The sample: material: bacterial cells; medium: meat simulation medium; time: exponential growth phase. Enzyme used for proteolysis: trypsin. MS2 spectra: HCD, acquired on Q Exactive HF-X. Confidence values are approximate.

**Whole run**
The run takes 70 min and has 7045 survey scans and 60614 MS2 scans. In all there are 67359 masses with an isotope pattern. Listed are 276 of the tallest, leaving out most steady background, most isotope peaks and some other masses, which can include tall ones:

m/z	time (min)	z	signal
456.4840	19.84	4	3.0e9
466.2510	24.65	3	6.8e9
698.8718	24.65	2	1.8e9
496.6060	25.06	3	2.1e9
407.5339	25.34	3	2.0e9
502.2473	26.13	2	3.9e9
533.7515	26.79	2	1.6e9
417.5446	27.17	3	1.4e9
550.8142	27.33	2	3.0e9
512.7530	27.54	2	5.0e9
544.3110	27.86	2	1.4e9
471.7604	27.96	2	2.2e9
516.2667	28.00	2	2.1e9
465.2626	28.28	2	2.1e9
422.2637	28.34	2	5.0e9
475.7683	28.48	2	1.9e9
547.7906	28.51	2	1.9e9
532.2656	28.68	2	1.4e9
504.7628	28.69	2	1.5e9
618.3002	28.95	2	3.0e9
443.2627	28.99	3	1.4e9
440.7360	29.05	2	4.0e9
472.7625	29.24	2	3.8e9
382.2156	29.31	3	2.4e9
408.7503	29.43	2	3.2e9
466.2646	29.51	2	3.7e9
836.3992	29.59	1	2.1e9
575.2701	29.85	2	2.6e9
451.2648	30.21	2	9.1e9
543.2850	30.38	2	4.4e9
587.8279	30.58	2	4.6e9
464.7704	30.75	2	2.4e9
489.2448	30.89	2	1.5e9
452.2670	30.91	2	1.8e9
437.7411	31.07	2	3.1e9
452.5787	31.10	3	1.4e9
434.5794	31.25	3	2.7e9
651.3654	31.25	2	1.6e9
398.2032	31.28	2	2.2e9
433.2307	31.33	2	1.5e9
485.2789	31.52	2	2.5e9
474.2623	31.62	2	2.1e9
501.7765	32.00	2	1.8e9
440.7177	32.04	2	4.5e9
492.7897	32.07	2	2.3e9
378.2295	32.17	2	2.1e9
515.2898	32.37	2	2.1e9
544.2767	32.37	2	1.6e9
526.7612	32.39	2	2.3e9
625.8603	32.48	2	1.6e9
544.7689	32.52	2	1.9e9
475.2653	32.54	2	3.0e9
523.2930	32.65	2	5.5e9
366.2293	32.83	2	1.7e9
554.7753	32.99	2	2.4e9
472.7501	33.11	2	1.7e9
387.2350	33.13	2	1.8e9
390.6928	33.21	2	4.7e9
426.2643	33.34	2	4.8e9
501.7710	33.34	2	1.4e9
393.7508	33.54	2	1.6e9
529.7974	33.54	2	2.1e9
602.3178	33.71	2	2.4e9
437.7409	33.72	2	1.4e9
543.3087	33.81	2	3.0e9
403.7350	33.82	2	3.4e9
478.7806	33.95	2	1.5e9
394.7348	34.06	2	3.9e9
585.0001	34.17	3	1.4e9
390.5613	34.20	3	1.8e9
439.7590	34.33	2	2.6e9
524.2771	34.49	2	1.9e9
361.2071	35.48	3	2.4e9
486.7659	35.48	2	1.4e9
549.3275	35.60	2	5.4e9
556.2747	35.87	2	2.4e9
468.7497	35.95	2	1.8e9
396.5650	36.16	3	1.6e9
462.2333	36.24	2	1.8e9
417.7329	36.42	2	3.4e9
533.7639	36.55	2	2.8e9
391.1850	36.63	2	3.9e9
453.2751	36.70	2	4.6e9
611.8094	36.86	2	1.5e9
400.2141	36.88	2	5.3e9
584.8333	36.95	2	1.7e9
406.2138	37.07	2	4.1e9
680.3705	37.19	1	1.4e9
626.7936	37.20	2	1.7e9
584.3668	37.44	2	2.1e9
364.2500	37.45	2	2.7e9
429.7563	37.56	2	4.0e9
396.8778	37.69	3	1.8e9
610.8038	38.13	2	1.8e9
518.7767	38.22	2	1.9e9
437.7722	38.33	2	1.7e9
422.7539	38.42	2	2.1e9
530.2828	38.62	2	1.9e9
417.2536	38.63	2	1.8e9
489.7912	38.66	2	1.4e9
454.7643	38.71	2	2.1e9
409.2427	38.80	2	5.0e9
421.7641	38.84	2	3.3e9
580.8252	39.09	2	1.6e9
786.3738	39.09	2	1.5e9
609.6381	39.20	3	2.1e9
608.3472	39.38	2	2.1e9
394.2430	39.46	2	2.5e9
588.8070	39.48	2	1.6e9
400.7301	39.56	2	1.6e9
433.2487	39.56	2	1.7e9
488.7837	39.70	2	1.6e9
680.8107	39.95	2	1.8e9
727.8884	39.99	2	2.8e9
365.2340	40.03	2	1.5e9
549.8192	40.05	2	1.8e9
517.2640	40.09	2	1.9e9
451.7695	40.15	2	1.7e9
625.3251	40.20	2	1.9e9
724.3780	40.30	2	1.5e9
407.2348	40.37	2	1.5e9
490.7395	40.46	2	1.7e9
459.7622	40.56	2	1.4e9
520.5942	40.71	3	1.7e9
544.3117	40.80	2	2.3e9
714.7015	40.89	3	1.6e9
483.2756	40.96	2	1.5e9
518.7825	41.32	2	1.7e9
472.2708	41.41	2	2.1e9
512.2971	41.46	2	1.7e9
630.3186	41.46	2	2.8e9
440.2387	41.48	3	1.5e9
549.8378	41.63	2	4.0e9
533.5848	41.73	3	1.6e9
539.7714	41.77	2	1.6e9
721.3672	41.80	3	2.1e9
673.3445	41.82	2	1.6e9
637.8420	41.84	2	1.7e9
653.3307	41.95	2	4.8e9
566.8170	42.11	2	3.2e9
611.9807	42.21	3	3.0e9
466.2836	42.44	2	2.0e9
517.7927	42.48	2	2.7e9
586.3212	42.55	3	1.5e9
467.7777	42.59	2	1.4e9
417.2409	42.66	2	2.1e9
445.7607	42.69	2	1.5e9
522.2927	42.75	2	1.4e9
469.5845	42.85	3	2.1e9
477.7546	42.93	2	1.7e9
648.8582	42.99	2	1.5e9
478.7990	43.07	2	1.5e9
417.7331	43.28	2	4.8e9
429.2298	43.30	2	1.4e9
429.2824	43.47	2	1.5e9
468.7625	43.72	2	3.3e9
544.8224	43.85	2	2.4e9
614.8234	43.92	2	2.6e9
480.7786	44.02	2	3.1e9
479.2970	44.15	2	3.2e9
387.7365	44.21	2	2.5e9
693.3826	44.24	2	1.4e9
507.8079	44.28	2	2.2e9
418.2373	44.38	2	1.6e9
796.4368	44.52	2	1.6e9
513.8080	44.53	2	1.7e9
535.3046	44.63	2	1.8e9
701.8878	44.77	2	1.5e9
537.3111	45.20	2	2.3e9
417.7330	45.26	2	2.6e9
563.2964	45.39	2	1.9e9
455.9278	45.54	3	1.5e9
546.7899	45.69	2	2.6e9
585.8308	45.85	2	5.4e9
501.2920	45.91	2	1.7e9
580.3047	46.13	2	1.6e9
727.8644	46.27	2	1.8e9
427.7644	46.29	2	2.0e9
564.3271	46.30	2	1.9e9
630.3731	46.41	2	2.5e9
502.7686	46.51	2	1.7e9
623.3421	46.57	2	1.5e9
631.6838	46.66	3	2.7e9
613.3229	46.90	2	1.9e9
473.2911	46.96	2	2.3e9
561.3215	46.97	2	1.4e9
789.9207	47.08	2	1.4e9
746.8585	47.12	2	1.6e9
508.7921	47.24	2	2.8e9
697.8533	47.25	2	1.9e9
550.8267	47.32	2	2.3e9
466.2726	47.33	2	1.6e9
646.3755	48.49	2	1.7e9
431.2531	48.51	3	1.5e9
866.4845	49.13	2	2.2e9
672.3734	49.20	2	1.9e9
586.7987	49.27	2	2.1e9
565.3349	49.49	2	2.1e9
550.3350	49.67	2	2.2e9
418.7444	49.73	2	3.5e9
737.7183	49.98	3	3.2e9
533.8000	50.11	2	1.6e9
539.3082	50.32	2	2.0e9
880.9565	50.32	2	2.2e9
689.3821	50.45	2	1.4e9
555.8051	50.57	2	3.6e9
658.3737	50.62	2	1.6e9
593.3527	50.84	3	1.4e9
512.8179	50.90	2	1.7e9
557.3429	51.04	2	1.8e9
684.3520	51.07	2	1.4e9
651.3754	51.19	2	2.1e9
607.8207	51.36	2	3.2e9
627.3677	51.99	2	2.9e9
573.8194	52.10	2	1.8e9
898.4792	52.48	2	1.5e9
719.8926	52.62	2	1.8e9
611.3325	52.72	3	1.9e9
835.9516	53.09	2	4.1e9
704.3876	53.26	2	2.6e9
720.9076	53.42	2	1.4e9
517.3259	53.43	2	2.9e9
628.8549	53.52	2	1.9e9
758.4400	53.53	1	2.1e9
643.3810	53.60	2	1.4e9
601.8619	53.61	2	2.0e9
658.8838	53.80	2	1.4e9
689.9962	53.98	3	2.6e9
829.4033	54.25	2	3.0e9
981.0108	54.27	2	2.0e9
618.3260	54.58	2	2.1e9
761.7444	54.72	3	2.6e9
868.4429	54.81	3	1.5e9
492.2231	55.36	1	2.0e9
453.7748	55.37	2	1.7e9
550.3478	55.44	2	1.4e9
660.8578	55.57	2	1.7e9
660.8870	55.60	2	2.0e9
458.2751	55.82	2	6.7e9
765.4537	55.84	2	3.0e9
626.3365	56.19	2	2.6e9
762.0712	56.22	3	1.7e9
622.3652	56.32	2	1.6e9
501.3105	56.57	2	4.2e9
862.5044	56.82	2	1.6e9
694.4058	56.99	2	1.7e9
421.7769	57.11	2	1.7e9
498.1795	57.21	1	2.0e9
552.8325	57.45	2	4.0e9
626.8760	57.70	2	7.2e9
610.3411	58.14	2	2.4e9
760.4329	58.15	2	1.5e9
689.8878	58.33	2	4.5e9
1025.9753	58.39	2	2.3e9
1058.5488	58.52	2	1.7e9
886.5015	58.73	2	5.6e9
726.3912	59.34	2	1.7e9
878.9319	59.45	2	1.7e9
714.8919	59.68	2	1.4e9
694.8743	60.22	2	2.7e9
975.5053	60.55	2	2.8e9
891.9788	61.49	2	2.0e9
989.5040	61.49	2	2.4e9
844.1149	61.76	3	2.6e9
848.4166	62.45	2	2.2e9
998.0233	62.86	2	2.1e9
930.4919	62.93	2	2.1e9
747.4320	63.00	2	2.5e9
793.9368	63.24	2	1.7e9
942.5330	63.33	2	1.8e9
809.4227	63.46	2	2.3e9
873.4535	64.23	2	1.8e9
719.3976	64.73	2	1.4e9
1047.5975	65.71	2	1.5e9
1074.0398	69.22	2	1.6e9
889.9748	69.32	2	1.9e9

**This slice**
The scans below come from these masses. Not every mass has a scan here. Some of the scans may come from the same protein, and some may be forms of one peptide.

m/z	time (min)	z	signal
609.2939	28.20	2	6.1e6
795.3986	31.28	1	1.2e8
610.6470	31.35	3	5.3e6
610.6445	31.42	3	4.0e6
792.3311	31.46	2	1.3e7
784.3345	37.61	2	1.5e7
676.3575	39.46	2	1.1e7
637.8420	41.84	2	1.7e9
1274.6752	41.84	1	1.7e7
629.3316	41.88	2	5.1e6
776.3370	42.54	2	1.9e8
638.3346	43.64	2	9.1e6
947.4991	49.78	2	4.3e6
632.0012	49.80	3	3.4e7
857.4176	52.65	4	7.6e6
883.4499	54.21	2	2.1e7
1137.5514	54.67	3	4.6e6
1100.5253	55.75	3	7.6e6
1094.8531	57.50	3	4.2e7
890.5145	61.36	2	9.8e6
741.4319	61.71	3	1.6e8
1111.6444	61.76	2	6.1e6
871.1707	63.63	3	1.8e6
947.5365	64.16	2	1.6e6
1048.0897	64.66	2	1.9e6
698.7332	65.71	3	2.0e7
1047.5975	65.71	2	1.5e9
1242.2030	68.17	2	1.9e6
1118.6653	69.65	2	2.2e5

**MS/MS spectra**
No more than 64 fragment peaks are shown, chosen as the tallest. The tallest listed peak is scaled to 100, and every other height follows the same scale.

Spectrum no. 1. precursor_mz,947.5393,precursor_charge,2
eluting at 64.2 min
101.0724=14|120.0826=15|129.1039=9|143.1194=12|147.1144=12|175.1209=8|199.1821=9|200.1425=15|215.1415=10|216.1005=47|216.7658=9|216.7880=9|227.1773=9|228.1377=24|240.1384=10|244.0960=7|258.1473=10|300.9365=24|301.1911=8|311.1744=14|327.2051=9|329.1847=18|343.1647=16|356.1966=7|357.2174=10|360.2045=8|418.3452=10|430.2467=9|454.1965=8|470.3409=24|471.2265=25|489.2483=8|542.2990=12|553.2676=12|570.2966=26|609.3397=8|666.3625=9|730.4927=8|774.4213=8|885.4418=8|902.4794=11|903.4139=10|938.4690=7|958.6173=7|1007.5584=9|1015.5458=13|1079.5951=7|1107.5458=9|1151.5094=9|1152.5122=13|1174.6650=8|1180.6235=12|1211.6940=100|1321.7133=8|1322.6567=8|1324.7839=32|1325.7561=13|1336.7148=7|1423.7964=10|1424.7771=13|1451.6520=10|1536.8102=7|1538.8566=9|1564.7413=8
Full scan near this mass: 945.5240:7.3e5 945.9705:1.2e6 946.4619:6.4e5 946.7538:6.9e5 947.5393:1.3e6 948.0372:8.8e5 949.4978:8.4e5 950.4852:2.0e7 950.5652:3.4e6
First choice: NIQDVLPVLQSVVEQGR
Reliability: secure
Fragment assignments: 1211.6940 [y11], 1324.7839 [y12], 570.2966 [b5], 471.2265 [b4], 228.1377 [b2], 329.1847 [internal-LQS], 343.1647 [internal-QDV], 200.1425 [a2], 311.1744 [internal-LQS-H2O], 101.0724 [imm(Q)], 553.2676 [b5-NH3], 542.2990 [a5], 902.4794 [y8], 1538.8566 [y14], 666.3625 [b6-NH3], 360.2045 [y3], 885.4418 [y8-NH3], 774.4213 [y7], 454.1965 [b4-NH3], 175.1209 [y1], 489.2483 [y4], 356.1966 [b3]

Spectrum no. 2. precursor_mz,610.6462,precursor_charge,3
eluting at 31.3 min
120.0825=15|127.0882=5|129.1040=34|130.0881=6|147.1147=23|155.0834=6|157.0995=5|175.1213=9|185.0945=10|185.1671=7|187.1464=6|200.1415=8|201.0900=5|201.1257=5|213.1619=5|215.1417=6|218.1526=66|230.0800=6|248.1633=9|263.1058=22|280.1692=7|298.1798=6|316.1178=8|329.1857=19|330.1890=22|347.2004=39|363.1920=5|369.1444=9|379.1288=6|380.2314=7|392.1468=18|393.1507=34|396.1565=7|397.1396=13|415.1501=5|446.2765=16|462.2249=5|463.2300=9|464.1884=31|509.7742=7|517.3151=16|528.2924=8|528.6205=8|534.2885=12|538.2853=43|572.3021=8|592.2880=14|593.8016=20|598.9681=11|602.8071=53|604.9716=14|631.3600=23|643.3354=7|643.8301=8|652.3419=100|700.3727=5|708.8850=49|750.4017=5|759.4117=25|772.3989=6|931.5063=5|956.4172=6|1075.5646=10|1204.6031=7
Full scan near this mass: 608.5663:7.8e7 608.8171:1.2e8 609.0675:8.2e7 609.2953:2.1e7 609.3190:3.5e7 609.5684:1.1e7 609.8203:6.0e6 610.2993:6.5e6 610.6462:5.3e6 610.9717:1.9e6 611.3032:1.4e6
First choice: DNT(-h2o)TIVEGSGDKNAVATR
Reliability: uncertain
Close rivals: DNTT(-h2o)IVEGSGDKNAVATR, outside chance
Localization is not certain.
Fragment assignments (best match): 652.3419 [y13++], 602.8071 [y12++], 708.8850 [y14++], 538.2853 [y11++], 759.4117 [y15++], 631.3600 [y6], 593.8016 [y12-H2O++], 517.3151 [y5], 446.2765 [y4], 604.9716 [p-NH3+++], 397.1396 [b4-NH3], 534.2885 [y16+++], 1075.5646 [y11], 185.0945 [internal-T(-h2o)T], 175.1213 [y1], 643.8301 [y13-NH3++], 572.3021 [y17+++], 380.2314 [y7++], 1204.6031 [y12], 643.3354 [y13-H2O++], 280.1692 [internal-T(-h2o)TI-H2O], 396.1565 [b4-H2O], 185.1671 [internal-IV-CO], 509.7742 [y10++], 230.0800 [b2], 187.1464 [internal-TI-CO], 298.1798 [internal-T(-h2o)TI], 215.1417 [internal-TI], 157.0995 [internal-T(-h2o)T-CO], 931.5063 [y9], 750.4017 [y15-H2O++], 213.1619 [internal-IV], 700.3727 [y14-NH3++]

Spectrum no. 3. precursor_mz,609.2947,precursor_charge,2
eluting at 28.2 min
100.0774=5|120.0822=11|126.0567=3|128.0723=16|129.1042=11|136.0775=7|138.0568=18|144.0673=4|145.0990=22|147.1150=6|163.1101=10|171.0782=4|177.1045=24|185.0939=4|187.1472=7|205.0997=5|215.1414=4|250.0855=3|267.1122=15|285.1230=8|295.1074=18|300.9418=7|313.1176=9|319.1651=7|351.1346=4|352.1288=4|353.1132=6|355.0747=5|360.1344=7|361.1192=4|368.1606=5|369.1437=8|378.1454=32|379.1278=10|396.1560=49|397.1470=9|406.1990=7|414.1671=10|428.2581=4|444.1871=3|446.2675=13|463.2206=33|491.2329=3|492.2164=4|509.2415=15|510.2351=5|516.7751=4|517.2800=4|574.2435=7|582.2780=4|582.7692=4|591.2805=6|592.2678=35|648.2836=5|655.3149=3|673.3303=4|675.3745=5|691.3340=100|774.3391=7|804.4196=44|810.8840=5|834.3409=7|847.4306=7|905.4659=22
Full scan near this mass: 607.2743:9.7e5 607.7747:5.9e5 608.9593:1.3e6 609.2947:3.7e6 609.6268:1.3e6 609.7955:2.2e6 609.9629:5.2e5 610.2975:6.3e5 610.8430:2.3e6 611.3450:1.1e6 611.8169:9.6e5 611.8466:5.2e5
First choice: D(-h2o)NTTIVEGSGDK
Reliability: uncertain
Close rivals: DNT(-h2o)TIVEGSGDK, uncertain
Localization is not certain.
Fragment assignments (best match): 691.3340 [y7], 396.1560 [b4-H2O], 804.4196 [y8], 592.2678 [y6], 463.2206 [y5], 905.4659 [y9], 295.1074 [b3-H2O], 509.2415 [b5-H2O], 129.1042 [y1-H2O], 414.1671 [b4], 313.1176 [b3], 285.1230 [a3], 319.1651 [y3], 187.1472 [internal-TI-CO], 406.1990 [y4], 147.1150 [y1], 673.3303 [y7-H2O], 215.1414 [internal-TI]

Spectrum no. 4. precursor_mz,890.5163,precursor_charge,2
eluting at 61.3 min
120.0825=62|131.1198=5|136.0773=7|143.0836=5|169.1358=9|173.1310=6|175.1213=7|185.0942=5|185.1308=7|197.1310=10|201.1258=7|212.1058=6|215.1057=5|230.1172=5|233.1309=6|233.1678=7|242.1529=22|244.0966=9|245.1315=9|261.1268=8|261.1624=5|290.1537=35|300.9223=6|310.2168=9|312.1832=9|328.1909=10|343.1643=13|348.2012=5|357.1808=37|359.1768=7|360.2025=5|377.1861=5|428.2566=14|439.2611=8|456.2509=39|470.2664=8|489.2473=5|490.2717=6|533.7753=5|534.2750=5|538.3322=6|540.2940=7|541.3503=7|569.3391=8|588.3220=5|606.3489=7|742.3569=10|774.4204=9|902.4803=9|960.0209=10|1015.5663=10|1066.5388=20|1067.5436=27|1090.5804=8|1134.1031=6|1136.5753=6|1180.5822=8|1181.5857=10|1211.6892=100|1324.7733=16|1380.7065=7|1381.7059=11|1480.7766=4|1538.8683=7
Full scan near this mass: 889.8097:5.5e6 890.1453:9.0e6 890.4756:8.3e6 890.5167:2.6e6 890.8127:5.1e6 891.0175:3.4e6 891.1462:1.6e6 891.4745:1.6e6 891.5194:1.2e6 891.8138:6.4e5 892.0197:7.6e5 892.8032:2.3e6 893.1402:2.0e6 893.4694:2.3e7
Compared with scan 1, the neutral mass is about 114.05 Da lighter. Recurring here: scan 1's y1, y3, y4, y7, y8, y11, y12 and y14. Shifted by that mass: scan 1's b3 to 242.1529 (b2 here), b4 to 357.1808 (b3 here), b5 to 456.2509 (b4 here).
First choice: IQDVLPVLQSVVEQGR
Reliability: secure
Fragment assignments: 1211.6892 [y11], 456.2509 [b4], 357.1808 [b3], 242.1529 [b2], 1324.7733 [y12], 428.2566 [a4], 343.1643 [internal-QDV], 328.1909 [internal-DVL], 1015.5663 [y9], 902.4803 [y8], 774.4204 [y7], 310.2168 [internal-VLP], 569.3391 [b5], 175.1213 [y1], 1538.8683 [y14], 606.3489 [y11++], 489.2473 [y4], 360.2025 [y3], 588.3220 [y5]

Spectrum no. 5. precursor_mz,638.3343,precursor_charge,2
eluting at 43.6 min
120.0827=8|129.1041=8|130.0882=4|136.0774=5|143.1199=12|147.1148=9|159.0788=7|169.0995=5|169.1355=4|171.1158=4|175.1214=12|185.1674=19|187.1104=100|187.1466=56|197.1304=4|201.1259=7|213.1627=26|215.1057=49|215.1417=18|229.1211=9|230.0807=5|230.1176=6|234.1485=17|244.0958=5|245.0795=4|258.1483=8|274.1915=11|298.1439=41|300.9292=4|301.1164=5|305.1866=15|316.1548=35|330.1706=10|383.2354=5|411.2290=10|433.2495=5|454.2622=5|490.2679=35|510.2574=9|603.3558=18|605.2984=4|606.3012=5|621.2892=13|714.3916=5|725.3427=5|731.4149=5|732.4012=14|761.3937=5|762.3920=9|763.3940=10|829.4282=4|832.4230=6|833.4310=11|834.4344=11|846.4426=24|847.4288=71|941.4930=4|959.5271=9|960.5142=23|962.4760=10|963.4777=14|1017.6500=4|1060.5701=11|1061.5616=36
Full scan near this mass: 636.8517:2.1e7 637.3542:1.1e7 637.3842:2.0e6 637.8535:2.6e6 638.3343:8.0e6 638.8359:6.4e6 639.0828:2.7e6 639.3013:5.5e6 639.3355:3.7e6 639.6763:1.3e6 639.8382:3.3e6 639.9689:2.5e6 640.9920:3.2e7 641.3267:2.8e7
First choice: DVTIDQ(deam)LGQASK
Reliability: secure
Fragment assignments: 187.1104 [a2], 847.4288 [y8], 187.1466 [internal-TI-CO], 215.1057 [b2], 298.1439 [b3-H2O], 1061.5616 [y10], 490.2679 [y5], 316.1548 [b3], 960.5142 [y9], 215.1417 [internal-TI], 603.3558 [y6], 234.1485 [y2], 305.1866 [y3], 732.4012 [y7], 143.1199 [internal-LG-CO], 330.1706 [internal-TID], 411.2290 [b4-H2O], 147.1148 [y1], 229.1211 [internal-ID], 129.1041 [y1-H2O], 201.1259 [internal-VT], 159.0788 [internal-AS], 714.3916 [y7-H2O], 433.2495 [y4], 171.1158 [internal-LG], 197.1304 [internal-TI-H2O], 130.0882 [y1-NH3], 245.0795 [internal-DQ(deam)]

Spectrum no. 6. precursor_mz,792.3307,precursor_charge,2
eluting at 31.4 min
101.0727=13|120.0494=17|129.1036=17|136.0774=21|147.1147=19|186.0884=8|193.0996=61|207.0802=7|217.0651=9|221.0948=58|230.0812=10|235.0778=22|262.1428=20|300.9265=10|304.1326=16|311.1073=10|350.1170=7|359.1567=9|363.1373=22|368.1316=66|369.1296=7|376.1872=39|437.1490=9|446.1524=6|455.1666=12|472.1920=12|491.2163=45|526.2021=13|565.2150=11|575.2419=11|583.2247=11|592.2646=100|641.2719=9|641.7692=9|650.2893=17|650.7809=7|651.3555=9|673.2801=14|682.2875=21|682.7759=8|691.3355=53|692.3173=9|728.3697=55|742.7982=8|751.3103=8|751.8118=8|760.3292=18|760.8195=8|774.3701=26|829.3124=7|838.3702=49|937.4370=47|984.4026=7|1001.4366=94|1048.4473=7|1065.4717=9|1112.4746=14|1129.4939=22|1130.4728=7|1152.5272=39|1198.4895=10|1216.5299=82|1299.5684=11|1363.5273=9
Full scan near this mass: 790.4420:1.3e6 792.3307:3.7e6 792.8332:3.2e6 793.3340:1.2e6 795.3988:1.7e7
First choice: GYM(ox)SQYM(ox)VTDNDK
Reliability: secure
Fragment assignments: 592.2646 [y5], 1001.4366 [y8], 1216.5299 [y10], 368.1316 [b3], 193.0996 [a2], 221.0948 [b2], 691.3355 [y6], 838.3702 [y7], 937.4370 [y8-CH4SO], 491.2163 [y4], 1152.5272 [y10-CH4SO], 376.1872 [y3], 774.3701 [y7-CH4SO], 363.1373 [internal-M(ox)SQ], 235.0778 [internal-M(ox)S], 1129.4939 [y9], 136.0774 [imm(Y)], 682.2875 [y11++], 262.1428 [y2], 147.1147 [y1], 760.3292 [p-CH4SO++], 650.2893 [y11-CH4SO++], 129.1036 [y1-H2O], 304.1326 [b3-CH4SO], 1112.4746 [y9-NH3], 673.2801 [y11-H2O++], 526.2021 [internal-YM(ox)SQ], 101.0727 [imm(Q)], 455.1666 [b4], 565.2150 [b5-H2O], 1299.5684 [y11-CH4SO], 583.2247 [b5], 575.2419 [y5-NH3], 230.0812 [internal-DN], 311.1073 [internal-YM(ox)], 217.0651 [internal-M(ox)S-H2O], 359.1567 [y3-NH3], 350.1170 [b3-H2O], 207.0802 [internal-M(ox)S-CO], 984.4026 [y8-NH3]

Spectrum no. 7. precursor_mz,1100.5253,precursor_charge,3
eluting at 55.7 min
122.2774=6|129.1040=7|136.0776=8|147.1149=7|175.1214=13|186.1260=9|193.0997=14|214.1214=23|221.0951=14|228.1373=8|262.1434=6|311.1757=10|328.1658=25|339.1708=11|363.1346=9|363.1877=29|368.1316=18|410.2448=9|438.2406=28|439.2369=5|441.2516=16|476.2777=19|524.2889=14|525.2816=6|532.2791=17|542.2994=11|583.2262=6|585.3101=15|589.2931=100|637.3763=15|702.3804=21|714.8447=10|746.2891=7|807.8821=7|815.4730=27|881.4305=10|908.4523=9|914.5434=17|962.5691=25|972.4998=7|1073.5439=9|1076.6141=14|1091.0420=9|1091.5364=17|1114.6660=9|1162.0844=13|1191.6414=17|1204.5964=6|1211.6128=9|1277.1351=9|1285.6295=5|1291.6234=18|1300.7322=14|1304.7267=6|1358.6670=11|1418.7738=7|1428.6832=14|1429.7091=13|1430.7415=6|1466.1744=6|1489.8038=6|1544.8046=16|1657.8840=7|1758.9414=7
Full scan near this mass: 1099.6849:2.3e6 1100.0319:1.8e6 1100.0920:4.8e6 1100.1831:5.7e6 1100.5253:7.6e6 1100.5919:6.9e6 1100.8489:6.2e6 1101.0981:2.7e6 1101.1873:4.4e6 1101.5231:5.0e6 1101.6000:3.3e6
First choice: GYM(ox)SQYMVTDNDKMEANLDNPYILITDK with an M+1 precursor
Reliability: secure
Fragment assignments: 962.5691 [y8], 476.2777 [y4], 368.1316 [b3], 1191.6414 [y10], 1076.6141 [y9], 221.0951 [b2], 193.0997 [a2], 1162.0844 [y20++], 1358.6670 [y23++], 1211.6128 [y21++], 1277.1351 [y22++], 136.0776 [imm(Y)], 129.1040 [y1-H2O], 746.2891 [b6], 147.1149 [y1], 1418.7738 [y12], 262.1434 [y2], 1304.7267 [y11], 1489.8038 [y13], 583.2262 [b5]

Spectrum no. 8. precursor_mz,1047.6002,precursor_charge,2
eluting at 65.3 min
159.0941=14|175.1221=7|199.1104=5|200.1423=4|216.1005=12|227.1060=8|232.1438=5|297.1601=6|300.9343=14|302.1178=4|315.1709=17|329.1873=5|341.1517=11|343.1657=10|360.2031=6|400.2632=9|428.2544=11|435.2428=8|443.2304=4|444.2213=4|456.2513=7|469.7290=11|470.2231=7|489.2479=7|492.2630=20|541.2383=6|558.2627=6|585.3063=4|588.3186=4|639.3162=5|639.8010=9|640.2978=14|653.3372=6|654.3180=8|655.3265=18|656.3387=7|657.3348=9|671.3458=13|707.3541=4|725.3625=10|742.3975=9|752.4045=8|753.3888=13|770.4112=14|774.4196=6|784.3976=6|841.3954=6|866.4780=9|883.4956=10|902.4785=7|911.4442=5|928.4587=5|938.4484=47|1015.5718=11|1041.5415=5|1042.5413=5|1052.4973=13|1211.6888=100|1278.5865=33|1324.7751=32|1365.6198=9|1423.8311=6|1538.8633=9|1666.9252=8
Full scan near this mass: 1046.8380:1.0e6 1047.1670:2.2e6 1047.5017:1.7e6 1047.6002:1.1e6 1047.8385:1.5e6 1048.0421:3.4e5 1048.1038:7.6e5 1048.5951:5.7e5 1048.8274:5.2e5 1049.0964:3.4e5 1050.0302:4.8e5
Relative to scan 1, the neutral mass is about 200.12 Da heavier. Recurring here: that scan's y1, y3, y4, y7, y8, y11, y12 and y14. Shifted by that mass: scan 1's b2 to 428.2544 (b4 here), b4 to 671.3458 (b6 here), b5 to 770.4112 (b7 here).
First choice: ISNIQDVLPVLQSVVEQGR
Reliability: secure
Fragment assignments: 1211.6888 [y11], 1324.7751 [y12], 315.1709 [b3], 770.4112 [b7], 671.3458 [b6], 753.3888 [b7-NH3], 216.1005 [internal-QS], 428.2544 [b4], 1015.5718 [y9], 343.1657 [internal-QDV], 883.4956 [b8], 1538.8633 [y14], 866.4780 [b8-NH3], 400.2632 [a4], 1666.9252 [y15], 752.4045 [b7-H2O], 654.3180 [b6-NH3], 489.2479 [y4], 175.1221 [y1], 456.2513 [internal-IQDV], 902.4785 [y8], 653.3372 [b6-H2O], 774.4196 [y7], 297.1601 [b3-H2O], 360.2031 [y3], 1423.8311 [y13], 232.1438 [y2], 329.1873 [internal-LQS], 443.2304 [internal-SNIQ], 588.3186 [y5]

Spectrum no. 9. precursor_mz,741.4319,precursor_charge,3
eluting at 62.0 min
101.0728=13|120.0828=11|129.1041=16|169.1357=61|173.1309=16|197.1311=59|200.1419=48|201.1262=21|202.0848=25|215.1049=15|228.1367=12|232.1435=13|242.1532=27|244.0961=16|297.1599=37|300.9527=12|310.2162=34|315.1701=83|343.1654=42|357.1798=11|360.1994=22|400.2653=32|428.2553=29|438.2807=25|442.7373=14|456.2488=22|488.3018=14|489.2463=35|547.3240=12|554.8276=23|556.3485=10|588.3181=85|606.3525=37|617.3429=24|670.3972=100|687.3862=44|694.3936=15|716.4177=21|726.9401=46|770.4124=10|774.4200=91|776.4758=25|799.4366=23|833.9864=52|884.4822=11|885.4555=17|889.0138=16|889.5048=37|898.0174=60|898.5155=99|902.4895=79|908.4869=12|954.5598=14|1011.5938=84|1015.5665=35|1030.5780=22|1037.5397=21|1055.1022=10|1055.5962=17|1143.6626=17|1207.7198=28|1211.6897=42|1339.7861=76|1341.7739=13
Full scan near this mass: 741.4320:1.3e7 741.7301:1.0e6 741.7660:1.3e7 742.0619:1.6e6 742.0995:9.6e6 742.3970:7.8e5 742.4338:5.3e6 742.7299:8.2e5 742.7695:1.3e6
Relative to scan 8, the neutral mass is about 128.09 Da heavier. Recurring here: that scan's y2, y3, y4, y5, y7, y8, y9 and y11. Shifted by that mass: scan 8's b4 to 556.3485 (b5 here), b6 to 799.4366 (b7 here), b7 to 898.5155 (b8 here), b8 to 1011.5938 (b9 here).
First choice: KISNIQDVLPVLQSVVEQGR
Reliability: secure
Fragment assignments: 898.5155 [b8], 774.4200 [y7], 588.3181 [y5], 1011.5938 [b9], 315.1701 [internal-ISN], 902.4895 [y8], 687.3862 [y6], 1211.6897 [y11], 343.1654 [internal-QDV], 606.3525 [y11++], 297.1599 [internal-ISN-H2O], 1015.5665 [y9], 489.2463 [y4], 310.2162 [internal-VLP], 428.2553 [internal-ISNI], 1207.7198 [b11], 799.4366 [b7], 554.8276 [b10++], 456.2488 [internal-IQDV], 360.1994 [y3], 716.4177 [b13-NH3++], 885.4555 [y8-NH3], 442.7373 [y8-H2O++], 232.1435 [y2], 101.0728 [imm(Q)], 357.1798 [internal-IQD], 556.3485 [b5]

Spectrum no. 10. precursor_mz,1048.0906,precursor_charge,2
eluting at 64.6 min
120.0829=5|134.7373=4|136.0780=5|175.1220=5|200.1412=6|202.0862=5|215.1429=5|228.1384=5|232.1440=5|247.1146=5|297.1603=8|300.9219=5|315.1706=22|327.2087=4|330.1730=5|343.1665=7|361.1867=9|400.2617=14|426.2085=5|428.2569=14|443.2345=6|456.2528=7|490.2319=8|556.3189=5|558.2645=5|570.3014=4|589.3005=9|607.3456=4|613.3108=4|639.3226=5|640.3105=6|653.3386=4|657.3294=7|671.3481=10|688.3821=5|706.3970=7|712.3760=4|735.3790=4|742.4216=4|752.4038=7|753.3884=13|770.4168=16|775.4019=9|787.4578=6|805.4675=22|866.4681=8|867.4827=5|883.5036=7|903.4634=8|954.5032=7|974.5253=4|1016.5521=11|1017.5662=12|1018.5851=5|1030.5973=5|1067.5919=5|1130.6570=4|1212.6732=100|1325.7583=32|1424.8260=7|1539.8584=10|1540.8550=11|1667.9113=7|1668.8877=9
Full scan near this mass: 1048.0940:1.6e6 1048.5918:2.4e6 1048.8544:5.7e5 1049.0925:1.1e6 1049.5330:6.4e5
Compared with scan 8, the neutral mass is about 0.98 Da heavier. Shared peaks include scan 8's b3, b4, b6, b7, b8, y1 and y2. Shifted by that mass: scan 8's y3 to 361.1867, y4 to 490.2319, y5 to 589.3005, y7 to 775.4019, y8 to 903.4634.
First choice: ISNIQDVLPVLQSVVEQ(deam)GR
Reliability: secure
Fragment assignments: 1212.6732 [y11], 1325.7583 [y12], 315.1706 [b3], 770.4168 [b7], 428.2569 [b4], 400.2617 [a4], 753.3884 [b7-NH3], 1016.5521 [y9], 1540.8550 [y14 M+1], 671.3481 [b6], 1539.8584 [y14], 361.1867 [y3], 589.3005 [y5], 775.4019 [y7], 490.2319 [y4], 297.1603 [b3-H2O], 866.4681 [b8-NH3], 903.4634 [y8], 1424.8260 [y13], 883.5036 [b8], 752.4038 [b7-H2O], 343.1665 [internal-QDV], 1667.9113 [y15], 456.2528 [internal-IQDV], 200.1412 [internal-NI-CO], 443.2345 [internal-SNIQ], 175.1220 [y1], 228.1384 [internal-NI], 556.3189 [b5], 232.1440 [y2], 688.3821 [y6], 202.0862 [internal-SN], 653.3386 [b6-H2O], 742.4216 [a7]

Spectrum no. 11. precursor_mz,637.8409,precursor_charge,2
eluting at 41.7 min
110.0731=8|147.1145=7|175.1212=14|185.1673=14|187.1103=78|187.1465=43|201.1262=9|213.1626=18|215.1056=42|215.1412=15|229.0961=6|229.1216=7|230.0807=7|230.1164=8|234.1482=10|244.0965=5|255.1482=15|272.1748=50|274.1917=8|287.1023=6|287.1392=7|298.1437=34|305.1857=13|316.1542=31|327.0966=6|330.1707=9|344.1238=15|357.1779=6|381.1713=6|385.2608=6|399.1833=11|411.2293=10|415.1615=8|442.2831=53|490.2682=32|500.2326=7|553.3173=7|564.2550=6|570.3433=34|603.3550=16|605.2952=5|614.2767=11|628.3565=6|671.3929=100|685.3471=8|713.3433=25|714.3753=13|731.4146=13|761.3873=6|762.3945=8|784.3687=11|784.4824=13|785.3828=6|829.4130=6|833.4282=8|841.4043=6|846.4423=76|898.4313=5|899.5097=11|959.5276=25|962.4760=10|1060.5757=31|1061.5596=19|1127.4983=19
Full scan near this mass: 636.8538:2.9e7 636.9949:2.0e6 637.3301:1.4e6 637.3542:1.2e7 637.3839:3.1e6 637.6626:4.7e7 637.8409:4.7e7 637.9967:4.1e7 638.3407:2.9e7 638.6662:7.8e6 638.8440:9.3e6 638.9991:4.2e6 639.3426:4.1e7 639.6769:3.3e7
Against scan 5, this peptide measures about 0.99 Da lighter. The peaks in common include that scan's b2, b3, y1, y2, y3, y5 and y6. Moved by the same mass: scan 5's y7 to 731.4146, y8 to 846.4423, y9 to 959.5276, y10 to 1060.5757.
First choice: DVTIDQLGQASK
Reliability: secure
Fragment assignments: 187.1103 [a2], 846.4423 [y8], 215.1056 [b2], 298.1437 [b3-H2O], 490.2682 [y5], 316.1542 [b3], 1060.5757 [y10], 959.5276 [y9], 603.3550 [y6], 731.4146 [y7], 305.1857 [y3], 411.2293 [b4-H2O], 234.1482 [y2], 330.1707 [internal-TID], 147.1145 [y1], 287.1392 [internal-QAS], 829.4130 [y8-NH3]

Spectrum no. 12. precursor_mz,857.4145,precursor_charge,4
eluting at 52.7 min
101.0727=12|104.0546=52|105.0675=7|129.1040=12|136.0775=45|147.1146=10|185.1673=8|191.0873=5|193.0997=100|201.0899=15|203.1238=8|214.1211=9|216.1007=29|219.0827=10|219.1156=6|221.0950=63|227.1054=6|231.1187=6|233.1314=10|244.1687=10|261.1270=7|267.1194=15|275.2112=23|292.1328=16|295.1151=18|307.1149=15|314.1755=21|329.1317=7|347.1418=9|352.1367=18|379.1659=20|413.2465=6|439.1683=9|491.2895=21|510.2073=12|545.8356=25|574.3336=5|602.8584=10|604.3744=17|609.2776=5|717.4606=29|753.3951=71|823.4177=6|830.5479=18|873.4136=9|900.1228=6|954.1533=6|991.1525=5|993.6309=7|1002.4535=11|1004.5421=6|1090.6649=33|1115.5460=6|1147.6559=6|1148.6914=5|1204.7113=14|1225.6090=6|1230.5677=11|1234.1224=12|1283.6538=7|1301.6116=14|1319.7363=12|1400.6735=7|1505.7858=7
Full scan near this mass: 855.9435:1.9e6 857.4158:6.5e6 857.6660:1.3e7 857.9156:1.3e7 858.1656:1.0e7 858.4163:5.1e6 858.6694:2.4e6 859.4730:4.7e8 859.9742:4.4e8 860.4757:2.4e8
First choice: GYMSQYMVTDNDKM(ox)EANLDNPYILITDKK
Reliability: probable
Fragment assignments: 193.0997 [a2], 221.0950 [b2], 104.0546 [imm(M)], 136.0775 [imm(Y)], 1090.6649 [y9], 216.1007 [internal-SQ], 717.4606 [y6], 545.8356 [y9++], 275.2112 [y2], 491.2895 [y4], 379.1659 [internal-SQY], 830.5479 [y7], 352.1367 [b3], 295.1151 [internal-YM], 604.3744 [y5], 292.1328 [internal-QY], 201.0899 [internal-EA], 267.1194 [internal-YM-CO], 1204.7113 [y10], 1319.7363 [y11], 1234.1224 [y21++], 101.0727 [imm(Q)], 129.1040 [y1-H2O], 510.2073 [internal-YMSQ], 219.0827 [internal-MS], 233.1314 [internal-PY-CO], 147.1146 [y1], 602.8584 [y10++], 347.1418 [internal-MSQ], 439.1683 [b4], 203.1238 [internal-MV-CO], 261.1270 [internal-PY], 1283.6538 [y22++], 329.1317 [internal-MSQ-H2O], 231.1187 [internal-MV], 1225.6090 [y21-NH3++], 191.0873 [internal-MS-CO]

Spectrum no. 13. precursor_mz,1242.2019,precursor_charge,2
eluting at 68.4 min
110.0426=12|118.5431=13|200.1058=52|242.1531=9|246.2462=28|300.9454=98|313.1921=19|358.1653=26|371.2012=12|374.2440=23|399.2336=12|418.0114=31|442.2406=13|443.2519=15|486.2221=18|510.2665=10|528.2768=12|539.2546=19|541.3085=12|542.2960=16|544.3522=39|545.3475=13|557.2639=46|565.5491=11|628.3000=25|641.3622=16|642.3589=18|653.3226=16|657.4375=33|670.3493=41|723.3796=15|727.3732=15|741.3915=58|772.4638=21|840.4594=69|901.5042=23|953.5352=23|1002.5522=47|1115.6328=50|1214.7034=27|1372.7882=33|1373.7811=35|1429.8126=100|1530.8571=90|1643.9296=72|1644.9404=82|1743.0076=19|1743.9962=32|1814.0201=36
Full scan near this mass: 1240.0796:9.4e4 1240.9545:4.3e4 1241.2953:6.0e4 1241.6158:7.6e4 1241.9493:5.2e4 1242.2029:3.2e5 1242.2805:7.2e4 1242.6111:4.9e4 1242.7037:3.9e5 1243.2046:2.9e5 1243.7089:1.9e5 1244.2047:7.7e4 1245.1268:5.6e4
First choice: AQLEDIAVLTGGTVITEDLGLNLK
Reliability: secure
Fragment assignments: 1429.8126 [y14], 1530.8571 [y15], 1644.9404 [y16 M+1], 1643.9296 [y16], 840.4594 [b8], 741.3915 [b7], 200.1058 [b2], 1115.6328 [y10], 1002.5522 [y9], 557.2639 [b5], 670.3493 [b6], 544.3522 [y5], 1814.0201 [y18], 1373.7811 [y13 M+1], 1372.7882 [y13], 657.4375 [y6], 1743.9962 [y17 M+1], 1214.7034 [y11], 358.1653 [internal-LED], 953.5352 [b9], 374.2440 [y3], 901.5042 [y8], 772.4638 [y7], 313.1921 [b3], 539.2546 [b5-H2O], 1743.0076 [y17], 486.2221 [internal-QLED], 653.3226 [b6-NH3], 723.3796 [b7-H2O], 443.2519 [internal-VITE], 442.2406 [b4], 242.1531 [internal-QL]

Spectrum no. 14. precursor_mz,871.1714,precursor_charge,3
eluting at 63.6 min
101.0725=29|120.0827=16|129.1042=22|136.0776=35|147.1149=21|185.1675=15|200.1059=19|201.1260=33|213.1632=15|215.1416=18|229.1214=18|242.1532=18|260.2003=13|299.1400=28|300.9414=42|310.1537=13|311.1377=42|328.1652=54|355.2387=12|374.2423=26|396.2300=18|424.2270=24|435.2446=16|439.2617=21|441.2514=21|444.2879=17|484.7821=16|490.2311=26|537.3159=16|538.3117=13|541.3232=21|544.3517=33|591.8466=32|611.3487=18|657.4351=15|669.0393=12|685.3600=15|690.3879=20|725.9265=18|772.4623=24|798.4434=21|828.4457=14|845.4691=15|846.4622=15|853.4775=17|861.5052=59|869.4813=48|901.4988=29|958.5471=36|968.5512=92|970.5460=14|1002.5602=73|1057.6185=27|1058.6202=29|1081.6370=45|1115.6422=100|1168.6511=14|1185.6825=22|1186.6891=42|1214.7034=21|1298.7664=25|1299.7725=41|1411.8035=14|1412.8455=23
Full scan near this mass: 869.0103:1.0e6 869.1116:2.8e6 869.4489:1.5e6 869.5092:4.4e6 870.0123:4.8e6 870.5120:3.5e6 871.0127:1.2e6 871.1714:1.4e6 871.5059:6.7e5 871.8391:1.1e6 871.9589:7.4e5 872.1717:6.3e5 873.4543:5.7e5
Relative to scan 13, this peptide measures about 128.10 Da heavier. The peaks in common include scan 13's y3, y5, y6, y7, y8, y9, y10 and y11. Moved by the same mass: scan 13's b5 to 685.3600 (b6 here), b6 to 798.4434 (b7 here), b7 to 869.4813 (b8 here), b8 to 968.5512 (b9 here), b9 to 1081.6370 (b10 here).
First choice: KAQLEDIAVLTGGTVITEDLGLNLK
Reliability: secure
Fragment assignments: 1115.6422 [y10], 968.5512 [b9], 1002.5602 [y9], 869.4813 [b8], 1081.6370 [b10], 201.1260 [internal-TV], 544.3517 [y5], 591.8466 [b11++], 101.0725 [imm(Q)], 901.4988 [y8], 374.2423 [y3], 772.4623 [y7], 129.1042 [y1-H2O], 147.1149 [y1], 798.4434 [b7], 541.3232 [b10++], 1214.7034 [y11], 690.3879 [b14-H2O++], 200.1059 [internal-AQ], 229.1214 [internal-DI], 242.1532 [internal-QL], 215.1416 [internal-LT], 611.3487 [b12-H2O++], 484.7821 [b9++], 435.2446 [b8++], 213.1632 [internal-VL], 685.3600 [b6], 657.4351 [y6], 185.1675 [internal-VL-CO], 1411.8035 [y14-H2O], 260.2003 [y2]

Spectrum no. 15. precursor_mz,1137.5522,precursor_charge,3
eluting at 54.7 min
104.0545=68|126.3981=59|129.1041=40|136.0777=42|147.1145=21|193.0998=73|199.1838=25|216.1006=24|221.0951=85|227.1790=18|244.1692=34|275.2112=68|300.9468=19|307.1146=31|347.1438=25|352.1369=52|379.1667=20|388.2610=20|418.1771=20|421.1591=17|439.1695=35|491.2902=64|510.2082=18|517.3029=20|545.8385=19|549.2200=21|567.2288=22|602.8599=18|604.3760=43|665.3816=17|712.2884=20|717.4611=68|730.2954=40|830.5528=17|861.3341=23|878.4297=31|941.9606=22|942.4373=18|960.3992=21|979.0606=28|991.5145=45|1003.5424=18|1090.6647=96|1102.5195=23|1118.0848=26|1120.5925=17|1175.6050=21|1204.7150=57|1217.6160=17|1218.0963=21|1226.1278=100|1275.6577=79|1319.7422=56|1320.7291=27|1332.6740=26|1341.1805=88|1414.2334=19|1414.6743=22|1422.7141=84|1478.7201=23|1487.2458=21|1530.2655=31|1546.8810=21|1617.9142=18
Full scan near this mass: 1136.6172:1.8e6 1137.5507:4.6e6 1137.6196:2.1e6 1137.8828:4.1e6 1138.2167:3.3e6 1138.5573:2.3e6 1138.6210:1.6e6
Relative to scan 12, the neutral mass is about 15.99 Da lighter. Shared peaks include scan 12's y5, y6, y7, y9, y9++, y10, y10++ and y11. Moved by the same mass, divided by the ion's charge: scan 12's y21++ to 1226.1278, y22++ to 1275.6577.
First choice: GYMSQYMVTDNDKMEANLDNPYILITDKK
Reliability: secure
Fragment assignments: 1226.1278 [y21++], 1090.6647 [y9], 1341.1805 [y23++], 221.0951 [b2], 1422.7141 [y24++], 1275.6577 [y22++], 193.0998 [a2], 104.0545 [imm(M)], 717.4611 [y6], 275.2112 [y2], 491.2902 [y4], 1204.7150 [y10], 1319.7422 [y11], 352.1369 [b3], 604.3760 [y5], 136.0777 [imm(Y)], 730.2954 [b6], 129.1041 [y1-H2O], 439.1695 [b4], 1530.2655 [y26++], 1332.6740 [y23-NH3++], 1118.0848 [y19++], 199.1838 [internal-IL-CO], 347.1438 [internal-MSQ], 216.1006 [internal-SQ], 861.3341 [b7], 567.2288 [b5], 1546.8810 [y13], 1175.6050 [y20++], 960.3992 [b8], 147.1145 [y1], 549.2200 [b5-H2O], 712.2884 [b6-H2O], 379.1667 [internal-SQY], 545.8385 [y9++], 227.1790 [internal-IL], 510.2082 [internal-YMSQ], 602.8599 [y10++], 1617.9142 [y14], 1003.5424 [y17++], 1217.6160 [y21-NH3++], 421.1591 [b4-H2O], 830.5528 [y7]

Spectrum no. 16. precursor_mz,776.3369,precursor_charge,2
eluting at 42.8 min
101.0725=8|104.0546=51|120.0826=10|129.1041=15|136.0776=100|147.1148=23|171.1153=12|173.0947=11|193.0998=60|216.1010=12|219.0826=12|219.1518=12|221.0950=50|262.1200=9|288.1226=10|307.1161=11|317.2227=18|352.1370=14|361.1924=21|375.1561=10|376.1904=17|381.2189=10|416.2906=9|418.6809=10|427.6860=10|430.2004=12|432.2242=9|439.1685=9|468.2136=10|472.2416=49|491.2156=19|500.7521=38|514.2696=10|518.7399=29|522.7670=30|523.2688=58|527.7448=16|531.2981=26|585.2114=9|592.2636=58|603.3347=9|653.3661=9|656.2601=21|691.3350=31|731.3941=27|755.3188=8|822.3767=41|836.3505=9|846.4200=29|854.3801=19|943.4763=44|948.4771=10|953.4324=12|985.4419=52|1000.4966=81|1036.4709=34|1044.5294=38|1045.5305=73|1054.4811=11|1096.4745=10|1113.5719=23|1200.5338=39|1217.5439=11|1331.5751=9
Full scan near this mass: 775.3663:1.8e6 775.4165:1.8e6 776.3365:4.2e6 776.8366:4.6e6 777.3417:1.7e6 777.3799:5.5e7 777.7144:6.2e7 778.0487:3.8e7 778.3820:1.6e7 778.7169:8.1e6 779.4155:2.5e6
Relative to scan 6, this peptide measures about 31.99 Da lighter. Recurring here: that scan's b2, y1, y3, y4, y5 and y6.
First choice: GYMSQYMVTDNDK
Reliability: secure
Fragment assignments: 136.0776 [imm(Y)], 193.0998 [a2], 592.2636 [y5], 985.4419 [y8], 104.0546 [imm(M)], 221.0950 [b2], 822.3767 [y7], 1200.5338 [y10], 691.3350 [y6], 147.1148 [y1], 491.2156 [y4], 376.1904 [y3], 129.1041 [y1-H2O], 352.1370 [b3], 430.2004 [internal-VTDN], 1096.4745 [y9-NH3], 439.1685 [b4], 1331.5751 [y11], 101.0725 [imm(Q)]

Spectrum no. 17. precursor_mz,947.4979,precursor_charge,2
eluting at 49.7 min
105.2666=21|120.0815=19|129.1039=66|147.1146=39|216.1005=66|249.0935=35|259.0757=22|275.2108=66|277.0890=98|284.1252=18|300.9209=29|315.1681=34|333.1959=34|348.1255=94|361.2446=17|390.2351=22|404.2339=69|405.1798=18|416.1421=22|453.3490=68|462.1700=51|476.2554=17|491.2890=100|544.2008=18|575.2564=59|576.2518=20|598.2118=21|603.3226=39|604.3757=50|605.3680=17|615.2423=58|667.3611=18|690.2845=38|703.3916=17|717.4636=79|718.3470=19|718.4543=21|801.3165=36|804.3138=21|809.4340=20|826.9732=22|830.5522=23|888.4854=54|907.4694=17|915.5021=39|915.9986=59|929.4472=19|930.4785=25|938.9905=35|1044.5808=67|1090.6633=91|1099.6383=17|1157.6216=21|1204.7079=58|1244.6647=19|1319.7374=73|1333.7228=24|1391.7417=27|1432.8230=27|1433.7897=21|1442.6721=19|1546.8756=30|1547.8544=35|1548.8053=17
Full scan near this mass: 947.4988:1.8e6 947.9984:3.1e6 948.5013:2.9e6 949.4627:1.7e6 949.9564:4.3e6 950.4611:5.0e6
Compared with scan 12, this peptide measures about 1532.65 Da lighter. The peaks in common include that scan's y2, y4, y5, y6, y7, y9, y10 and y11.
First choice: M(ox)EANLDNPYILITDKK
Reliability: secure
Fragment assignments: 491.2890 [y4], 277.0890 [b2], 348.1255 [b3], 1090.6633 [y9], 717.4636 [y6], 1319.7374 [y11], 275.2108 [y2], 129.1039 [y1-H2O], 575.2564 [b5], 915.9986 [p-CH4SO++ M+1], 1204.7079 [y10], 462.1700 [b4], 604.3757 [y5], 147.1146 [y1], 915.5021 [p-CH4SO++], 690.2845 [b6], 938.9905 [p-NH3++], 249.0935 [a2], 1546.8756 [y13], 1432.8230 [y12], 830.5522 [y7], 390.2351 [y3], 259.0757 [b2-H2O], 284.1252 [b3-CH4SO]

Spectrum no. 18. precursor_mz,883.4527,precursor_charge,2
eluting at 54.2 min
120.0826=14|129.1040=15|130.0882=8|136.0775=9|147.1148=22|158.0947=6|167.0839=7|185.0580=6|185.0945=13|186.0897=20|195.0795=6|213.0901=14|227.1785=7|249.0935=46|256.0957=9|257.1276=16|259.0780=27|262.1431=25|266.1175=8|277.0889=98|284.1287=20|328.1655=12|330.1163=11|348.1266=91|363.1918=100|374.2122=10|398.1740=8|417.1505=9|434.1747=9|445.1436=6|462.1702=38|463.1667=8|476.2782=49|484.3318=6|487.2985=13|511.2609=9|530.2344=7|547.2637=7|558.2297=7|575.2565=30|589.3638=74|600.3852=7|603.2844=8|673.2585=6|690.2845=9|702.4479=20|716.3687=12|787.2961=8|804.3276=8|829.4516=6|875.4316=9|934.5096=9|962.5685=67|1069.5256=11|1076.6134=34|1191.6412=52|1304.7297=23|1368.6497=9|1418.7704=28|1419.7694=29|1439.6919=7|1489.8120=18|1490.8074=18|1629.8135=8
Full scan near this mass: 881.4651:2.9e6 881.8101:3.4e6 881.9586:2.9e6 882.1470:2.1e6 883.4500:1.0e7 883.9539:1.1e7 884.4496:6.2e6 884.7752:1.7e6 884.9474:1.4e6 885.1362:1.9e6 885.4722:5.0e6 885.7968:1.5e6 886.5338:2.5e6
Against scan 17, the neutral mass is about 128.09 Da lighter. Recurring here: that scan's b2, b3, b4, b5, b6 and y1. Moved by the same mass: that scan's y3 to 262.1431 (y2 here), y4 to 363.1918 (y3 here), y5 to 476.2782 (y4 here), y6 to 589.3638 (y5 here), y7 to 702.4479 (y6 here).
First choice: M(ox)EANLDNPYILITDK
Reliability: secure
Fragment assignments: 363.1918 [y3], 277.0889 [b2], 348.1266 [b3], 589.3638 [y5], 962.5685 [y8], 1191.6412 [y10], 476.2782 [y4], 249.0935 [a2], 462.1702 [b4], 1076.6134 [y9], 575.2565 [b5], 1419.7694 [y12 M+1], 1418.7704 [y12], 259.0780 [b2-H2O], 262.1431 [y2], 1304.7297 [y11], 147.1148 [y1], 284.1287 [b3-CH4SO], 702.4479 [y6], 1490.8074 [y13 M+1], 1489.8120 [y13], 129.1040 [y1-H2O], 213.0901 [b2-CH4SO], 487.2985 [internal-PYIL], 330.1163 [b3-H2O], 374.2122 [internal-PYI], 511.2609 [b5-CH4SO], 136.0775 [imm(Y)], 690.2845 [b6], 434.1747 [a4], 130.0882 [y1-NH3], 398.1740 [b4-CH4SO], 787.2961 [b7-NH3], 804.3276 [b7], 558.2297 [b5-NH3], 600.3852 [internal-PYILI], 547.2637 [a5], 227.1785 [internal-IL], 445.1436 [b4-NH3], 673.2585 [b6-NH3]
Probable second peptide in the scan: NAAAAGELDAEDLTFMK (2+, m/z 883.93): 186.0897 [b2], 257.1276 [b3], 328.1655 [b4], 1368.6497 [y12], 1439.6919 [y13]

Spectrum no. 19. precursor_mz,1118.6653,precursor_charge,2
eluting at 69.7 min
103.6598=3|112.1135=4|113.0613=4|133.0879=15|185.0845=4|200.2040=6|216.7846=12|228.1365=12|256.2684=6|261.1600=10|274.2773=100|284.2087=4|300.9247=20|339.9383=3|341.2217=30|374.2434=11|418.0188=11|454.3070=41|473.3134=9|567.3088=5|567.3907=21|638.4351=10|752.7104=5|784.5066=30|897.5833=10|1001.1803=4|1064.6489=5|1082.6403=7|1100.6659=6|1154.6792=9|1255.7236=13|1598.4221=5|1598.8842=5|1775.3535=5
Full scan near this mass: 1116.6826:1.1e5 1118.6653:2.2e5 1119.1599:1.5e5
First choice: (carb)-ALLIIADDITGEALPTLVLNK
Reliability: probable
Fragment assignments: 454.3070 [b4], 341.2217 [b3], 784.5066 [y7], 567.3907 [b5], 1255.7236 [y12], 228.1365 [b2], 374.2434 [y3], 638.4351 [b6], 897.5833 [y8], 261.1600 [y2], 473.3134 [y4], 1154.6792 [y11], 1598.8842 [y15]

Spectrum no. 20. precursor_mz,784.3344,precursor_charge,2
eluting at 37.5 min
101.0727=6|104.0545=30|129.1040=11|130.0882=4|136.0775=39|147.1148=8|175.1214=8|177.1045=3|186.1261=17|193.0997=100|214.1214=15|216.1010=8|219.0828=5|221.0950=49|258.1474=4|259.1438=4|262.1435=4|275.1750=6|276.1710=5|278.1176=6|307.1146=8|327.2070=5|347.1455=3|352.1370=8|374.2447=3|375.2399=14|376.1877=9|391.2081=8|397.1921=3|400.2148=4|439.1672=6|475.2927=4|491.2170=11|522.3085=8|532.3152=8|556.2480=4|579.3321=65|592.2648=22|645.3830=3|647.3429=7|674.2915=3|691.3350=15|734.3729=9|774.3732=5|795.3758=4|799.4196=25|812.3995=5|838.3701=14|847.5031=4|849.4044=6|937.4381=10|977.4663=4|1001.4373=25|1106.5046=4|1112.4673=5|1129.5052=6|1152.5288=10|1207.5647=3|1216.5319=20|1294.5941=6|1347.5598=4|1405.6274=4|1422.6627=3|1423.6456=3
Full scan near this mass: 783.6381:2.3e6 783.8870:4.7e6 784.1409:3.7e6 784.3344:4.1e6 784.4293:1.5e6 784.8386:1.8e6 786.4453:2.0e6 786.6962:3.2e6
Compared with scan 6, the neutral mass is about 15.99 Da lighter. The peaks in common include that scan's y3, y4, y5, y6, y7, y8, y9 and y10. Shifted by that mass, divided by the ion's charge: scan 6's b3 to 352.1370, b4 to 439.1672, y11++ to 674.2915.
First choice: GYMSQYM(ox)VTDNDK
Reliability: secure
Fragment assignments: 193.0997 [a2], 221.0950 [b2], 136.0775 [imm(Y)], 104.0545 [imm(M)], 1001.4373 [y8], 592.2648 [y5], 1216.5319 [y10], 691.3350 [y6], 838.3701 [y7], 491.2170 [y4], 129.1040 [y1-H2O], 937.4381 [y8-CH4SO], 1152.5288 [y10-CH4SO], 376.1877 [y3], 352.1370 [b3], 147.1148 [y1], 216.1010 [internal-SQ], 101.0727 [imm(Q)], 1129.5052 [y9], 439.1672 [b4], 1112.4673 [y9-NH3], 774.3732 [y7-CH4SO], 219.0828 [internal-MS], 262.1435 [y2], 130.0882 [y1-NH3], 556.2480 [y9-H2O++], 347.1455 [internal-MSQ], 674.2915 [y11++]

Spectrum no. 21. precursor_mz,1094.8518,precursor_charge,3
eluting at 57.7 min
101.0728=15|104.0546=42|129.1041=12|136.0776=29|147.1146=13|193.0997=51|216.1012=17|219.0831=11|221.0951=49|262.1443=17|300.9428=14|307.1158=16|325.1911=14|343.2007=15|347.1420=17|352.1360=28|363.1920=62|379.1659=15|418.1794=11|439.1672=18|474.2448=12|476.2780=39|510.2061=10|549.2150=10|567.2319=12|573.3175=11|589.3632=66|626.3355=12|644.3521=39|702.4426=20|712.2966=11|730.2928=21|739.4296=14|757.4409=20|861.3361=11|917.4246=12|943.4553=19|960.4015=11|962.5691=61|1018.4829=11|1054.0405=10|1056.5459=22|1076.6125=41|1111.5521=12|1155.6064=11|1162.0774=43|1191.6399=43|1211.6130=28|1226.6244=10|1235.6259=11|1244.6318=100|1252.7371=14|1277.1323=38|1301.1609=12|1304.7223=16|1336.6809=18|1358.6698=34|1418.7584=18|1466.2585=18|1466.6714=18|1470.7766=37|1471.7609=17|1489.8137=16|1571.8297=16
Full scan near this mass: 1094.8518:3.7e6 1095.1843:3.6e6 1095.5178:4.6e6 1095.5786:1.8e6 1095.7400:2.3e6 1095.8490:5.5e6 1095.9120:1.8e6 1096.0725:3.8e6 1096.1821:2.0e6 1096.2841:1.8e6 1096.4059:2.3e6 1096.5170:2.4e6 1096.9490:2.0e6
Relative to scan 15, this peptide measures about 128.10 Da lighter. The peaks in common include that scan's b2, b3, b4, b5, b6, b7, b8 and y1. Moved by the same mass: that scan's y4 to 363.1920 (y3 here), y5 to 476.2780 (y4 here), y6 to 589.3632 (y5 here), y7 to 702.4426 (y6 here), y9 to 962.5691 (y8 here).
First choice: GYMSQYMVTDNDKMEANLDNPYILITDK
Reliability: secure
Fragment assignments: 589.3632 [y5], 363.1920 [y3], 962.5691 [y8], 193.0997 [a2], 221.0951 [b2], 1162.0774 [y20++], 1191.6399 [y10], 104.0546 [imm(M)], 1076.6125 [y9], 476.2780 [y4], 644.3521 [y11-NH3++], 1277.1323 [y22++], 1358.6698 [y23++], 136.0776 [imm(Y)], 1211.6130 [y21++], 352.1360 [b3], 730.2928 [b6], 702.4426 [y6], 1418.7584 [y12], 439.1672 [b4], 262.1443 [y2], 347.1420 [internal-MSQ], 216.1012 [internal-SQ], 1489.8137 [y13], 1304.7223 [y11], 101.0728 [imm(Q)], 379.1659 [internal-SQY], 147.1146 [y1], 1111.5521 [y19++], 567.2319 [b5], 129.1041 [y1-H2O], 712.2966 [b6-H2O], 861.3361 [b7], 219.0831 [internal-MS], 960.4015 [b8], 1054.0405 [y18++], 549.2150 [b5-H2O], 510.2061 [internal-YMSQ]

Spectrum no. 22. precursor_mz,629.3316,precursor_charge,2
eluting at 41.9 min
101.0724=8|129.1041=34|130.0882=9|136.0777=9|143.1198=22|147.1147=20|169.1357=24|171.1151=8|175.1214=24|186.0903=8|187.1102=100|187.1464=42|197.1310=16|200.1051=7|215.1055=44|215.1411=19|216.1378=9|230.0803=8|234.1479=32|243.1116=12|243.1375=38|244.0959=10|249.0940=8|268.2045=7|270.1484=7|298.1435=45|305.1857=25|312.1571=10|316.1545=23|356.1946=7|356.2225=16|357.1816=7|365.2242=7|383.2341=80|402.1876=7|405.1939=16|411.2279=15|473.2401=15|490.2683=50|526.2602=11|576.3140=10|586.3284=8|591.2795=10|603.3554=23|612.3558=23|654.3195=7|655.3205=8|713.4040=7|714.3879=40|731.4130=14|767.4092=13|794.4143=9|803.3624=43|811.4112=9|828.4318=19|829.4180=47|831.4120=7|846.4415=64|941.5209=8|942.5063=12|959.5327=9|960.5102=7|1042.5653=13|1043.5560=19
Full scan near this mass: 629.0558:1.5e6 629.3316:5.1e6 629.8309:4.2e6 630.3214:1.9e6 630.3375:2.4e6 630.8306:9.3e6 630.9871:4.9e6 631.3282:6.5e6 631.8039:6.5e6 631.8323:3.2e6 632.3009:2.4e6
First choice: not identified

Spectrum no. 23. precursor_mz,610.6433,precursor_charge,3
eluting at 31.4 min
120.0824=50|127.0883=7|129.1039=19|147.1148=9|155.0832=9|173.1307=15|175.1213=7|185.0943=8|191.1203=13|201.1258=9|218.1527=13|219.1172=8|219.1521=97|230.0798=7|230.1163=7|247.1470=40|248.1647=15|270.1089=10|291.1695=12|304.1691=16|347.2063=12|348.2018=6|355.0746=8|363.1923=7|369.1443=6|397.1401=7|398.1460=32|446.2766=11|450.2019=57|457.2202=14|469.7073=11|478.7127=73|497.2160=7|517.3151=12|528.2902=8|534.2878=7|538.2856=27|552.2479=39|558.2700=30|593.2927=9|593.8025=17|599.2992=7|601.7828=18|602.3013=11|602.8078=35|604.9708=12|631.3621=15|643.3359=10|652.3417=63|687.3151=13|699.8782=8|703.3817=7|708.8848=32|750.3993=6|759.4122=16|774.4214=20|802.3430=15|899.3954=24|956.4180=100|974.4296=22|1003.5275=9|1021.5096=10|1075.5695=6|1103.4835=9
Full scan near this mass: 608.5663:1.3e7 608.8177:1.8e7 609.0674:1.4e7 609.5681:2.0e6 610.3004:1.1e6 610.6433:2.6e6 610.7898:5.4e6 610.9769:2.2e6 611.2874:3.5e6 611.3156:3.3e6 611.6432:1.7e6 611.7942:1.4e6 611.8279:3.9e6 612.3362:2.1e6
First choice: DNT(-h2o)TIVEGSGDKNAVATR
Reliability: uncertain
Close rivals: DNTT(-h2o)IVEGSGDKNAVATR, outside chance
Localization is not certain.
Fragment assignments (best match): 652.3417 [y13++], 602.8078 [y12++], 708.8848 [y14++], 538.2856 [y11++], 593.8025 [y12-H2O++], 759.4122 [y15++], 631.3621 [y6], 347.2063 [y3], 604.9708 [p-NH3+++], 517.3151 [y5], 446.2766 [y4], 643.3359 [y13-H2O++], 699.8782 [y14-H2O++], 397.1401 [b4-NH3], 534.2878 [y16+++], 230.0798 [b2], 175.1213 [y1], 750.3993 [y15-H2O++], 1075.5695 [y11]

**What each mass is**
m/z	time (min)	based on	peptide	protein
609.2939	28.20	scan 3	D(-h2o)NTTIVEGSGDK (site uncertain)	groL
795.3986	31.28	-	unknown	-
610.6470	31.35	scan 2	DNT(-h2o)TIVEGSGDKNAVATR (site uncertain)	groL
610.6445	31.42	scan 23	DNT(-h2o)TIVEGSGDKNAVATR (site uncertain)	groL
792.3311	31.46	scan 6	GYM(ox)SQYM(ox)VTDNDK	groL
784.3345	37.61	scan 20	GYMSQYM(ox)VTDNDK	groL
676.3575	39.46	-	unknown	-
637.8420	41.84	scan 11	DVTIDQLGQASK	groL
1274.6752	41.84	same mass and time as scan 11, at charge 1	DVTIDQLGQASK	groL
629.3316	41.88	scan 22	unknown	-
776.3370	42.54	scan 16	GYMSQYMVTDNDK	groL
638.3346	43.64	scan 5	DVTIDQ(deam)LGQASK	groL
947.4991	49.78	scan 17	M(ox)EANLDNPYILITDKK	groL
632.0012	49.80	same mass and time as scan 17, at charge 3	M(ox)EANLDNPYILITDKK	groL
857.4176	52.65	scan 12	GYMSQYMVTDNDKM(ox)EANLDNPYILITDKK	groL
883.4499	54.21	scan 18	M(ox)EANLDNPYILITDK	groL
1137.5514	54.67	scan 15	GYMSQYMVTDNDKMEANLDNPYILITDKK	groL
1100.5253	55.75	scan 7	GYM(ox)SQYMVTDNDKMEANLDNPYILITDK with an M+1 precursor	groL
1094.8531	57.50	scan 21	GYMSQYMVTDNDKMEANLDNPYILITDK	groL
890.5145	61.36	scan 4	IQDVLPVLQSVVEQGR	groL
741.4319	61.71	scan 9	KISNIQDVLPVLQSVVEQGR	groL
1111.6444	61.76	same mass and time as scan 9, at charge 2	KISNIQDVLPVLQSVVEQGR	groL
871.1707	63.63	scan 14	KAQLEDIAVLTGGTVITEDLGLNLK	groL
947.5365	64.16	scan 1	NIQDVLPVLQSVVEQGR	groL
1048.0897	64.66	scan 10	ISNIQDVLPVLQSVVEQ(deam)GR	groL
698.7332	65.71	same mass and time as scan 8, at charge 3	ISNIQDVLPVLQSVVEQGR	groL
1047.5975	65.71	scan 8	ISNIQDVLPVLQSVVEQGR	groL
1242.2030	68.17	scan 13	AQLEDIAVLTGGTVITEDLGLNLK	groL
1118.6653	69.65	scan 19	(carb)-ALLIIADDITGEALPTLVLNK	groL

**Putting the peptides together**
- Scans 1, 2, 3, 4, 5, 6, 7, 8, 9, 10, 11, 12, 13, 14, 15, 16, 17, 18, 19, 20, 21 and 23: 15 peptides of Chaperonin GroEL (groL, A0A9Q3SX51). These scans cover residues 196-264, 284-320 and 326-343 of its 539 residues.